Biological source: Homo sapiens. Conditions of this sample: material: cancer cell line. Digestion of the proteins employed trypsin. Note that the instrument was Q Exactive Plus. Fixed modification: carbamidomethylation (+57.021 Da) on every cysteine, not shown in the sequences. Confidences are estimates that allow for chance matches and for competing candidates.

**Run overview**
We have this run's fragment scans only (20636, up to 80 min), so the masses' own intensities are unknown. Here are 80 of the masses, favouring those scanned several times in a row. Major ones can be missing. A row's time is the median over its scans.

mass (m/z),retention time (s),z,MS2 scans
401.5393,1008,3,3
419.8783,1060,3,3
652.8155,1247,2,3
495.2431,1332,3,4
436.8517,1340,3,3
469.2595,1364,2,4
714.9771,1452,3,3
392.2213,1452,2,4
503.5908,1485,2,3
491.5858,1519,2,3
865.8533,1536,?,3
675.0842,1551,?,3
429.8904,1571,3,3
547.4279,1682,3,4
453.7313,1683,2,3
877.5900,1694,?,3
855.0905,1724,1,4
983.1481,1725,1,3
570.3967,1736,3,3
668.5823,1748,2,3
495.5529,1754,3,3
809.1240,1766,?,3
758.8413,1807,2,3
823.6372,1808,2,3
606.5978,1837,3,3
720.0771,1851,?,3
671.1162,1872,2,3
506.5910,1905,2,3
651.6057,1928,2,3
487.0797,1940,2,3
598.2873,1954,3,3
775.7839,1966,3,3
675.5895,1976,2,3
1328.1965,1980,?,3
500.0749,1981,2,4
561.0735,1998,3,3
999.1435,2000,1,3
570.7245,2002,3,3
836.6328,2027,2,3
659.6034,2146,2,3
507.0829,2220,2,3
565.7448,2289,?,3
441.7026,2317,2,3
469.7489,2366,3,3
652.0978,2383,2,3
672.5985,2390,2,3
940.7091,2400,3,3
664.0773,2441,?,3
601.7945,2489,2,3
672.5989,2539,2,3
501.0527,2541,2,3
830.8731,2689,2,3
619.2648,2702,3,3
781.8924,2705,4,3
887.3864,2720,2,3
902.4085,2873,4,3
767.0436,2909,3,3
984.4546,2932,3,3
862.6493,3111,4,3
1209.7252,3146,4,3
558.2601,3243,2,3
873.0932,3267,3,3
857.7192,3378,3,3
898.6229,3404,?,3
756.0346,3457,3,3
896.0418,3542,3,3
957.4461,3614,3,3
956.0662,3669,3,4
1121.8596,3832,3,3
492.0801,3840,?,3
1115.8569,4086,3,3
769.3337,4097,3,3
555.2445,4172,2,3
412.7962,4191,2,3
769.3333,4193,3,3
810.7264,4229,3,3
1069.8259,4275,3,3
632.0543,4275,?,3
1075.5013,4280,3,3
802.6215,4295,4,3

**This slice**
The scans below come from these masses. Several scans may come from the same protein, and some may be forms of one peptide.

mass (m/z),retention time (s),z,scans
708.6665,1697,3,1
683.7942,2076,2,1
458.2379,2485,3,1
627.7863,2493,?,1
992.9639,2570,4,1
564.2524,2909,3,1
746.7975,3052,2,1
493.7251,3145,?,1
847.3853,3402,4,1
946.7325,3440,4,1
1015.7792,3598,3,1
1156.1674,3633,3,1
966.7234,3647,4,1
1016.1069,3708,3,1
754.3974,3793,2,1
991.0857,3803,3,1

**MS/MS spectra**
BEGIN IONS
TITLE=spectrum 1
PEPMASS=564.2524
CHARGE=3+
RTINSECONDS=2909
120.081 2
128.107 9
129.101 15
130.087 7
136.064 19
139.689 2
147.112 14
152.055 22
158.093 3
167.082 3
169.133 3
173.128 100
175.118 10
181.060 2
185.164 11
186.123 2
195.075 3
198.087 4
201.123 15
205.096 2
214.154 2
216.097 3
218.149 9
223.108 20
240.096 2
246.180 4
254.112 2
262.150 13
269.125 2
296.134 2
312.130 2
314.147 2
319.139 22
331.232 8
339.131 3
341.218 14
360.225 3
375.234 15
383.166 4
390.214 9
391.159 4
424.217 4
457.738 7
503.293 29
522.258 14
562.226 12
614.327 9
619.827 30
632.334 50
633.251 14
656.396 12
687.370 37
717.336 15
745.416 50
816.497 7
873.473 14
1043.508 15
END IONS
Possible sequences: {"S[Phospho]YSAGNASQLEQLSR": "60%", "SYS[Phospho]AGNASQLEQLSR": "35%"}
Source protein: KN motif and ankyrin repeat domain-containing protein 1 (KANK1, Q14678)
Ions assigned, taking the likeliest candidate: 175.118 (y1); 262.150 (y2); 375.234 (y3); 503.293 (y4); 632.334 (y5); 745.416 (y6); 873.473 (y7); 158.093 (y1-NH3); 614.327 (y5-H2O); 391.159 (b4-H3PO4); 562.226 (b6-H3PO4); 198.087 (int(SAG-H2O)); 216.097 (int(SAG)); 314.147 (int(AGNA))

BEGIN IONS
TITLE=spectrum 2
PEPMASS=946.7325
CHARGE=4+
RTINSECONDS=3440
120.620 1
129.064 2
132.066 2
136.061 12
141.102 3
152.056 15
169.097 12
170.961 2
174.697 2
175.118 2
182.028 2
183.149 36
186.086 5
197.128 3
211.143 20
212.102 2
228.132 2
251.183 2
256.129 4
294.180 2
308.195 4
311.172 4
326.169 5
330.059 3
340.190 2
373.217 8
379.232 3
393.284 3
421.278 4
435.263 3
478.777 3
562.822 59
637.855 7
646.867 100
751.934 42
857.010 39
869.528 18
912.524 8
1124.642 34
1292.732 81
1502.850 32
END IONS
Possible sequences: {"GSNPLDGRDS[Phospho]PSAGGPVGQLEPIPIPAPASPGTRPTLK": "45%", "GSNPLDGRDSPS[Phospho]AGGPVGQLEPIPIPAPASPGTRPTLK": "5%", "GS[Phospho]NPLDGRDSPSAGGPVGQLEPIPIPAPASPGTRPTLK": "5%"}
Source protein: Rho guanine nucleotide exchange factor 17 (ARHGEF17, Q96PE2), if the peptide is right
Ions assigned, taking the likeliest candidate: 869.528 (y8); 435.263 (y8^2+); 478.777 (y9^2+); 1124.642 (y11); 562.822 (y11^2+); 1292.732 (y13); 646.867 (y13^2+); 1502.850 (y15); 751.934 (y15^2+); 857.010 (y17^2+); 637.855 (y13-H2O^2+); 912.524 (y18-H2O^2+); 129.064 (int(AG)); 141.102 (int(PA-CO)); 169.097 (int(PA)); 183.149 (int(PL-CO)); 186.086 (int(GQ)); 197.128 (int(PV)); 211.143 (int(PL)); 212.102 (int(NP)); 256.129 (int(PSA)); 308.195 (int(PIP)); 311.172 (int(GGPV)); 326.169 (int(PLD)); 379.232 (int(PIPA)); 421.278 (int(PIPI))

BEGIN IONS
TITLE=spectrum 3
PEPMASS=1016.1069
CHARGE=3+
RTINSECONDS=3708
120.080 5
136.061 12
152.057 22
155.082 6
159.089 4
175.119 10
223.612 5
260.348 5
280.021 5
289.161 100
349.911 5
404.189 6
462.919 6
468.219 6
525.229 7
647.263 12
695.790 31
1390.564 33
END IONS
Possible sequences: {"GAINMGDAFSPAPAGNQGPPPMMGMNMN[Deamidated]NR": "55%"}
Source protein: Paraspeckle component 1 (PSPC1, Q8WXF1), if the peptide is right
Ions assigned: 175.119 (y1); 289.161 (y2); 404.189 (y3); 647.263 (y11^2+); 1390.564 (y12); 695.790 (y12^2+); 155.082 (int(GP)); 468.219 (int(PAGNQ)); 120.080 (imm. F)

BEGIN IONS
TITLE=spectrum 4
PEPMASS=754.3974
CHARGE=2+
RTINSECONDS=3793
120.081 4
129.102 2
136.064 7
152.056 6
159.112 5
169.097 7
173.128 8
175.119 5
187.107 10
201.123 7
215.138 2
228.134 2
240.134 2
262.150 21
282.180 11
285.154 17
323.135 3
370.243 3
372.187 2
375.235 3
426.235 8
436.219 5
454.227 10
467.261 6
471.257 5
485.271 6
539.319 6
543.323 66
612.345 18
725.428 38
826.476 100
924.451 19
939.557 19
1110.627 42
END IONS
Possible sequences: {"VSIGNITLS[Phospho]PAISR": "99%"}
Source protein: F-BAR domain only protein 2 (FCHO2, Q0JRZ9)
Ions assigned: 175.119 (y1); 262.150 (y2); 375.235 (y3); 543.323 (y5); 924.451 (y8); 187.107 (b2); 471.257 (b5); 612.345 (y6-H3PO4); 725.428 (y7-H3PO4); 826.476 (y8-H3PO4); 939.557 (y9-H3PO4); 1110.627 (y11-H3PO4); 169.097 (b2-H2O); 282.180 (b3-H2O); 454.227 (b5-NH3); 159.112 (a2); 173.128 (int(SI-CO)); 201.123 (int(SI)); 215.138 (int(IT)); 228.134 (int(NI)); 285.154 (int(IGN)); 372.187 (int(SIGN))

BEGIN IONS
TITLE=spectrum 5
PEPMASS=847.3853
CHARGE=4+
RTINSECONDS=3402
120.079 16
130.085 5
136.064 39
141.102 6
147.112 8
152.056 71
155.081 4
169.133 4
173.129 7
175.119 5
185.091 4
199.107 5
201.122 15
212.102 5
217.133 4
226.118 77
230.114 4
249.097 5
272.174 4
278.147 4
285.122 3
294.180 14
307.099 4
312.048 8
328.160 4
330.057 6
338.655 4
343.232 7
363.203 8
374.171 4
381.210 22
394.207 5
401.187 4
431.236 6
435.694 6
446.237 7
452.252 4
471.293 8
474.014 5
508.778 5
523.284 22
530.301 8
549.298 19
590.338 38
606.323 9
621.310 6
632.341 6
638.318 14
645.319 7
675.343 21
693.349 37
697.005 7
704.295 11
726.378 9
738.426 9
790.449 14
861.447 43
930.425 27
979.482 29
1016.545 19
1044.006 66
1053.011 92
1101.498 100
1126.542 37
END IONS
Possible sequences: {"TQT[Phospho]PPVSPAPQPTEERLPSS[Phospho]PVYEDAASFK": "65%", "TQT[Phospho]PPVSPAPQPTEERLPS[Phospho]SPVYEDAASFK": "10%", "TQTPPVS[Phospho]PAPQPTEERLPSS[Phospho]PVYEDAASFK": "5%"}
Source protein: Src substrate cortactin (CTTN, Q14247), if the peptide is right
Ions assigned, taking the likeliest candidate: 147.112 (y1); 294.180 (y2); 381.210 (y3); 452.252 (y4); 523.284 (y5); 638.318 (y6); 930.425 (y8); 1126.542 (y10); 230.114 (b2); 704.295 (b6); 130.085 (y1-NH3); 363.203 (y3-H2O); 1053.011 (y19-H3PO4^2+); 212.102 (b2-H2O); 606.323 (b6-H3PO4); 693.349 (b7-H3PO4); 861.447 (b9-H3PO4); 394.207 (int(PAPQ)); 549.298 (int(PPVSPA)); 726.378 (int(PTEERL)); 120.079 (imm. F)

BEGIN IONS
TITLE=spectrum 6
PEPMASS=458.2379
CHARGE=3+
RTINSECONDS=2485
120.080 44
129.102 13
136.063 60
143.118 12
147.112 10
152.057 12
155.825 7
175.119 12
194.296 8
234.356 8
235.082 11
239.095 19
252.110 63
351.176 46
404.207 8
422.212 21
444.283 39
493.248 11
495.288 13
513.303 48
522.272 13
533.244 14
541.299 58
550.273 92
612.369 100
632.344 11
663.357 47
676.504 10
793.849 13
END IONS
Possible sequences: {"NHVAAGLVS[Phospho]PSLK": "98%"}
Source protein: Serine/arginine-rich splicing factor 11 (SRSF11, Q05519)
Ions assigned: 147.112 (y1); 444.283 (y4); 252.110 (b2); 351.176 (b3); 422.212 (b4); 493.248 (b5); 550.273 (b6); 663.357 (b7); 129.102 (y1-H2O); 513.303 (y5-H3PO4); 612.369 (y6-H3PO4); 235.082 (b2-NH3); 404.207 (b4-H2O); 533.244 (b6-NH3)

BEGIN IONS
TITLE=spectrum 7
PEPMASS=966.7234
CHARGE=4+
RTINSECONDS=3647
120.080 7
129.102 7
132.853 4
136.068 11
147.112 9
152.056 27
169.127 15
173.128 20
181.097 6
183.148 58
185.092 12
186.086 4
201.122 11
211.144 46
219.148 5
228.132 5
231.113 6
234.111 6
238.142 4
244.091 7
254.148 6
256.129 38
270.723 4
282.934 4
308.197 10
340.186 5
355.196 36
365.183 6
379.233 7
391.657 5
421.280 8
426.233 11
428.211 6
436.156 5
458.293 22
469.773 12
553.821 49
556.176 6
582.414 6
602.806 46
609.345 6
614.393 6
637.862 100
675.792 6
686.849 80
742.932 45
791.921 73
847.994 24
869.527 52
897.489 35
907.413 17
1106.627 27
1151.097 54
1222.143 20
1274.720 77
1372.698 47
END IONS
Possible sequences: {"GSNPLDGRDS[Phospho]PSAGGPVGQLEPIPIPAPAS[Phospho]PGTRPTLK": "75%", "GS[Phospho]NPLDGRDSPSAGGPVGQLEPIPIPAPAS[Phospho]PGTRPTLK": "10%", "GSNPLDGRDSPS[Phospho]AGGPVGQLEPIPIPAPAS[Phospho]PGTRPTLK": "5%"}
Source protein: Rho guanine nucleotide exchange factor 17 (ARHGEF17, Q96PE2)
Ions assigned, taking the likeliest candidate: 147.112 (y1); 458.293 (y4); 614.393 (y5); 869.527 (y8); 602.806 (y11^2+); 1372.698 (y13); 686.849 (y13^2+); 791.921 (y15^2+); 129.102 (y1-H2O); 469.773 (y9-H3PO4^2+); 1106.627 (y11-H3PO4); 553.821 (y11-H3PO4^2+); 1274.720 (y13-H3PO4); 637.862 (y13-H3PO4^2+); 742.932 (y15-H3PO4^2+); 847.994 (y17-H3PO4^2+); 675.792 (b15-H3PO4^2+); 231.113 (a3); 183.148 (int(PL-CO)); 185.092 (int(PS)); 186.086 (int(GQ)); 211.144 (int(PL)); 254.148 (int(GPV)); 256.129 (int(PSA)); 308.197 (int(PIP)); 340.186 (int(LEP)); 379.233 (int(PIPA)); 421.280 (int(PIPI)); 428.211 (int(GQLE))

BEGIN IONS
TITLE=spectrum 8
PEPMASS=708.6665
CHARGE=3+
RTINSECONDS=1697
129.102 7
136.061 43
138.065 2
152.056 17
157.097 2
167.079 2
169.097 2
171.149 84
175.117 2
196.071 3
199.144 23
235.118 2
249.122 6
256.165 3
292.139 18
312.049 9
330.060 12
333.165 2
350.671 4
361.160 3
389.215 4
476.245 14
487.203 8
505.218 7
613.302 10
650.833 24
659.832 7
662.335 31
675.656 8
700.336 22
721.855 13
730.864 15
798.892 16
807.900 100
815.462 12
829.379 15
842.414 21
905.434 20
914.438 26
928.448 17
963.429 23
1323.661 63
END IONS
Possible sequences: {"VVGSS[Phospho]PGHPAVQVESHSGGQK": "95%"}
Source protein: BRD4-interacting chromatin-remodeling complex-associated protein-like (BICRAL, Q6AI39)
Ions assigned: 389.215 (y4); 476.245 (y5); 613.302 (y6); 700.336 (y7); 350.671 (y7^2+); 829.379 (y8); 928.448 (y9); 1323.661 (y13); 662.335 (y13^2+); 730.864 (y14^2+); 807.900 (y16^2+); 963.429 (y19^2+); 199.144 (b2); 256.165 (b3); 129.102 (y1-H2O); 721.855 (y14-H2O^2+); 798.892 (y16-H2O^2+); 842.414 (y17-H3PO4^2+); 914.438 (y19-H3PO4^2+); 171.149 (a2); 157.097 (int(VG)); 169.097 (int(PA)); 235.118 (int(HP)); 292.139 (int(PGH))

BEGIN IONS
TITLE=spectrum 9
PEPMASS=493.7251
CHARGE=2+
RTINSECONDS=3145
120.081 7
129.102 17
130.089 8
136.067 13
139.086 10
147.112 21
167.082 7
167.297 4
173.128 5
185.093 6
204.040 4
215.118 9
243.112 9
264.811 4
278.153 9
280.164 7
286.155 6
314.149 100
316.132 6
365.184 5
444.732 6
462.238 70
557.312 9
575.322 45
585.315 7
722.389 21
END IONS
Possible sequences: {"S[Phospho]PFLPSMK": "99%"}
Source protein: AT-rich interactive domain-containing protein 1B (ARID1B, Q8NFD5)
Ions assigned: 147.112 (y1); 278.153 (y2); 365.184 (y3); 462.238 (y4); 575.322 (y5); 722.389 (y6); 129.102 (y1-H2O); 557.312 (y5-H2O); 167.082 (b2-H3PO4); 314.149 (b3-H3PO4); 444.732 (parent-H3PO4^2+); 185.093 (int(PS)); 316.132 (int(PSM)); 120.081 (imm. F)

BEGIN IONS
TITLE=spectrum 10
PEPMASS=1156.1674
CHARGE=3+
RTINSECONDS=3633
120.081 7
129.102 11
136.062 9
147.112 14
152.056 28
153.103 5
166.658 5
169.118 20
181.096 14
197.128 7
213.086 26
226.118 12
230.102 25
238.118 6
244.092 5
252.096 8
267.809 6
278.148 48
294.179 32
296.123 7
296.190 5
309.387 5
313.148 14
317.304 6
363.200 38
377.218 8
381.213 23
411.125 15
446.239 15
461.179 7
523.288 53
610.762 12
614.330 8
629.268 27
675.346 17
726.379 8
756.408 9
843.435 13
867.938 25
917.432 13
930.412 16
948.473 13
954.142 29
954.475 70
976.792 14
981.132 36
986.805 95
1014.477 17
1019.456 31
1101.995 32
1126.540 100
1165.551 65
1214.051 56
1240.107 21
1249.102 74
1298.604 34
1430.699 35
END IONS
Possible sequences: {"TQT[Phospho]PPVS[Phospho]PAPQPTEERLPSS[Phospho]PVYEDAASFK": "65%", "TQT[Phospho]PPVS[Phospho]PAPQPTEERLPS[Phospho]SPVYEDAASFK": "15%", "TQT[Phospho]PPVS[Phospho]PAPQPT[Phospho]EERLPSSPVYEDAASFK": "5%"}
Source protein: Src substrate cortactin (CTTN, Q14247)
Ions assigned, taking the likeliest candidate: 147.112 (y1); 294.179 (y2); 381.213 (y3); 523.288 (y5); 930.412 (y8); 1126.540 (y10); 1101.995 (y19^2+); 1298.604 (y23^2+); 1019.456 (y27^3+); 411.125 (b3); 129.102 (y1-H2O); 363.200 (y3-H2O); 1165.551 (y21-H3PO4^2+); 213.086 (b2-NH3); 313.148 (b3-H3PO4); 461.179 (int(PPVS[Phospho])); 629.268 (int(PPVS[Phospho]PA)); 726.379 (int(PTEERL)); 120.081 (imm. F)

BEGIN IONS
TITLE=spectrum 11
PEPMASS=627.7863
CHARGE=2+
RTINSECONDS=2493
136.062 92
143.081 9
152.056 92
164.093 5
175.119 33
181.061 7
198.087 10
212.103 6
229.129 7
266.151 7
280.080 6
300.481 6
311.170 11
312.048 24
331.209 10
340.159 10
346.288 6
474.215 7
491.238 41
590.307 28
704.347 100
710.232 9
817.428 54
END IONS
Possible sequences: {"AAS[Phospho]QINVCGVR": "99%"}
Source protein: KN motif and ankyrin repeat domain-containing protein 1 (KANK1, Q14678)
Ions assigned: 175.119 (y1); 331.209 (y3); 491.238 (y4); 590.307 (y5); 704.347 (y6); 817.428 (y7); 143.081 (b2); 474.215 (y4-NH3); 212.103 (b3-H3PO4); 340.159 (b4-H3PO4)

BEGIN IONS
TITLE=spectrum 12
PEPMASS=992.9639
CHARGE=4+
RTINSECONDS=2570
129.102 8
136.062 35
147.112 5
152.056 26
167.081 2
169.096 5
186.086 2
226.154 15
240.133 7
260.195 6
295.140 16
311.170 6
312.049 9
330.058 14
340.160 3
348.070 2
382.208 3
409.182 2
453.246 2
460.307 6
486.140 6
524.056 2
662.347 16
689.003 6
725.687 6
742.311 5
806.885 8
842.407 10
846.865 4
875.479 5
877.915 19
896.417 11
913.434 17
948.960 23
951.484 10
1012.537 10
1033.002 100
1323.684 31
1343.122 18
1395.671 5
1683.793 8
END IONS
Possible sequences: {"GSS[Phospho]PQNTTTPKPSVEGQQPAAAAACEPVDHAQSESILK": "35%", "GSSPQNTTT[Phospho]PKPSVEGQQPAAAAACEPVDHAQSESILK": "25%", "GS[Phospho]SPQNTTTPKPSVEGQQPAAAAACEPVDHAQSESILK": "5%", "GSSPQNT[Phospho]TTPKPSVEGQQPAAAAACEPVDHAQSESILK": "5%"}
Source protein: Inverted formin-2 (INF2, Q27J81), if the peptide is right
Ions assigned, taking the likeliest candidate: 147.112 (y1); 260.195 (y2); 460.307 (y4); 875.479 (y8); 1012.537 (y9); 1323.684 (y12); 662.347 (y12^2+); 806.885 (y14^2+); 1683.793 (y15); 842.407 (y15^2+); 877.915 (y16^2+); 913.434 (y17^2+); 948.960 (y18^2+); 1033.002 (y20^2+); 689.003 (y20^3+); 1395.671 (y27^2+); 129.102 (y1-H2O); 169.096 (int(PA)); 186.086 (int(GQ)); 226.154 (int(PK)); 240.133 (int(PAA)); 311.170 (int(PAAA)); 340.160 (int(PQN)); 382.208 (int(PAAAA)); 453.246 (int(PAAAAA))

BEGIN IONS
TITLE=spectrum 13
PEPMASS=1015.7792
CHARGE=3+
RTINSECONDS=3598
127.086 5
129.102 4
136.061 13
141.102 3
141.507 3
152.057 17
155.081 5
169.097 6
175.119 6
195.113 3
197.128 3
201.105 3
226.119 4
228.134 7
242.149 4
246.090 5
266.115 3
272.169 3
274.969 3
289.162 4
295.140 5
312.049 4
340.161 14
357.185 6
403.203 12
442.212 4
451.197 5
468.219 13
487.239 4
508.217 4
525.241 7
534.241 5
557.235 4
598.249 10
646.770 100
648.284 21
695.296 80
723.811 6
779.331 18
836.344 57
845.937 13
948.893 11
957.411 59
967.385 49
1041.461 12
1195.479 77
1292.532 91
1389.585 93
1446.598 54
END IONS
Possible sequences: {"GAINMGDAFSPAPAGNQGPPPMMGMNMNNR": "99%"}
Source protein: Paraspeckle component 1 (PSPC1, Q8WXF1)
Ions assigned: 175.119 (y1); 289.162 (y2); 403.203 (y3); 534.241 (y4); 648.284 (y5); 779.331 (y6); 836.344 (y7); 967.385 (y8); 1195.479 (y10); 598.249 (y10^2+); 1292.532 (y11); 646.770 (y11^2+); 1389.585 (y12); 695.296 (y12^2+); 1446.598 (y13); 723.811 (y13^2+); 957.411 (y18^2+); 1041.461 (y20^2+); 242.149 (b3); 487.239 (b5); 948.893 (y18-NH3^2+); 127.086 (int(GP-CO)); 141.102 (int(PA-CO)); 155.081 (int(GP)); 169.097 (int(PA)); 195.113 (int(PP)); 226.119 (int(PAG)); 228.134 (int(IN)); 246.090 (int(NM)); 340.161 (int(PAGN)); 468.219 (int(PAGNQ)); 525.241 (int(PAGNQG))

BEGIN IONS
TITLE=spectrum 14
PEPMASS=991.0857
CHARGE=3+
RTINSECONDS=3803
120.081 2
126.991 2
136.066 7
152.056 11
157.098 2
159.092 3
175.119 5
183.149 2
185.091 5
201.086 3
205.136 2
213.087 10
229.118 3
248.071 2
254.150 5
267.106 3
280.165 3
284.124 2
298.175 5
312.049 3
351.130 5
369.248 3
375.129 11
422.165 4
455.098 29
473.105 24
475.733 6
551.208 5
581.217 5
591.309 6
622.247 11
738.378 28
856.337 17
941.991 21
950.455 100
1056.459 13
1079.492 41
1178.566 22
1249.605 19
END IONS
Possible sequences: {"EHNSMWASLSS[Phospho]PDAEAVEPDFSSIER": "75%", "EHNSMWASLS[Phospho]SPDAEAVEPDFSSIER": "15%"}
Source protein: Inverted formin-2 (INF2, Q27J81)
Ions assigned, taking the likeliest candidate: 175.119 (y1); 591.309 (y5); 738.378 (y6); 950.455 (y8); 475.733 (y8^2+); 1079.492 (y9); 1178.566 (y10); 1249.605 (y11); 267.106 (b2); 856.337 (b7); 1056.459 (b9); 581.217 (b5-H2O); 185.091 (int(PD-CO)); 201.086 (int(AE)); 213.087 (int(PD)); 229.118 (int(VE)); 284.124 (int(PDA)); 120.081 (imm. F); 159.092 (imm. W)

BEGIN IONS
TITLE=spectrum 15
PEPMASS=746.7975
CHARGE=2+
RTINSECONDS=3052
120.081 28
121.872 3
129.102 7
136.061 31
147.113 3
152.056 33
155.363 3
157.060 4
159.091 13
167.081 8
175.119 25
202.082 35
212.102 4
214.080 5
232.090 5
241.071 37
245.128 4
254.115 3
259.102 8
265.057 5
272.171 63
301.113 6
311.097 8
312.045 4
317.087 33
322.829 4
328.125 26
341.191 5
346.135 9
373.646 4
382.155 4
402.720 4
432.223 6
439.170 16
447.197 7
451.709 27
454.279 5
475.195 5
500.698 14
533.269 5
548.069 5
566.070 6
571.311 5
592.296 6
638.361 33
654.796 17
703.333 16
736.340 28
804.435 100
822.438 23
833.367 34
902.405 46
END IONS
Possible sequences: {"NSGSFPS[Phospho]PSIS[Phospho]PR": "99%"}
Source protein: Microtubule-associated tumor suppressor 1 (MTUS1, Q9ULD2)
Ions assigned: 175.119 (y1); 272.171 (y2); 439.170 (y3); 736.340 (y6); 500.698 (y8^2+); 202.082 (b2); 259.102 (b3); 346.135 (b4); 341.191 (y3-H3PO4); 454.279 (y4-H3PO4); 638.361 (y6-H3PO4); 902.405 (y8-H3PO4); 451.709 (y8-H3PO4^2+); 328.125 (b4-H2O); 475.195 (b5-H2O); 214.080 (int(SGS-H2O)); 232.090 (int(SGS)); 245.128 (int(FP)); 265.057 (int(PS[Phospho])); 120.081 (imm. F)

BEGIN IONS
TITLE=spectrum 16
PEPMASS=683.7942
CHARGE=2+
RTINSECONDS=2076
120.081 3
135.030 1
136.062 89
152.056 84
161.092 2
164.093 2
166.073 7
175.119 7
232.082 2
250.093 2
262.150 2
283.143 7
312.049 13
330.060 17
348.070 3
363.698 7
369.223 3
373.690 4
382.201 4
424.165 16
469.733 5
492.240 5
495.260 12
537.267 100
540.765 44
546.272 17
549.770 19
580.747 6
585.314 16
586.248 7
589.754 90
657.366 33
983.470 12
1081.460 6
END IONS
Possible sequences: {"TSPPCS[Phospho]PANLSR": "99%"}
Source protein: Choline-phosphate cytidylyltransferase A (PCYT1A, P49585)
Ions assigned: 175.119 (y1); 262.150 (y2); 657.366 (y6); 589.754 (y10^2+); 363.698 (y7-H3PO4^2+); 983.470 (y9-H3PO4); 492.240 (y9-H3PO4^2+); 540.765 (y10-H3PO4^2+); 580.747 (y10-H2O^2+); 161.092 (a2)

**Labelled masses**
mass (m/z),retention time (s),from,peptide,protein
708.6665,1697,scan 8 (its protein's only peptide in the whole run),VVGSS[Phospho]PGHPAVQVESHSGGQK,BICRAL (rests on one peptide)
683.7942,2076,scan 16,TSPPCS[Phospho]PANLSR,PCYT1A
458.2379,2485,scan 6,NHVAAGLVS[Phospho]PSLK,SRSF11
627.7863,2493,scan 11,AAS[Phospho]QINVCGVR,KANK1
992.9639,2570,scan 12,GSS[Phospho]PQNTTTPKPSVEGQQPAAAAACEPVDHAQSESILK (only a guess),"INF2, if the peptide is right"
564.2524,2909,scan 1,S[Phospho]YSAGNASQLEQLSR (site uncertain),KANK1
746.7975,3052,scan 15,NSGSFPS[Phospho]PSIS[Phospho]PR,MTUS1
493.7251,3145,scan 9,S[Phospho]PFLPSMK,ARID1B
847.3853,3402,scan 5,TQT[Phospho]PPVSPAPQPTEERLPSS[Phospho]PVYEDAASFK (uncertain),"CTTN, if the peptide is right"
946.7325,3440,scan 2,GSNPLDGRDS[Phospho]PSAGGPVGQLEPIPIPAPASPGTRPTLK (only a guess),"ARHGEF17, if the peptide is right"
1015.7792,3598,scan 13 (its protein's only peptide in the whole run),GAINMGDAFSPAPAGNQGPPPMMGMNMNNR,PSPC1 (rests on one peptide)
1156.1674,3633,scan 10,TQT[Phospho]PPVS[Phospho]PAPQPTEERLPSS[Phospho]PVYEDAASFK (site uncertain),CTTN
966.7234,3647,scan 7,GSNPLDGRDS[Phospho]PSAGGPVGQLEPIPIPAPAS[Phospho]PGTRPTLK (site uncertain),ARHGEF17
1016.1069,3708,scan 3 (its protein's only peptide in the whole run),GAINMGDAFSPAPAGNQGPPPMMGMNMN[Deamidated]NR (uncertain),"PSPC1, if the peptide is right (rests on one peptide)"
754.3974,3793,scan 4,VSIGNITLS[Phospho]PAISR,FCHO2
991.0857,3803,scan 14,EHNSMWASLSS[Phospho]PDAEAVEPDFSSIER (site uncertain),INF2

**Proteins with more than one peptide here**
- Scans 1 and 11: 2 peptides of KN motif and ankyrin repeat domain-containing protein 1 (KANK1, Q14678). These scans cover residues 310-320 and 323-337 of its 1352 residues.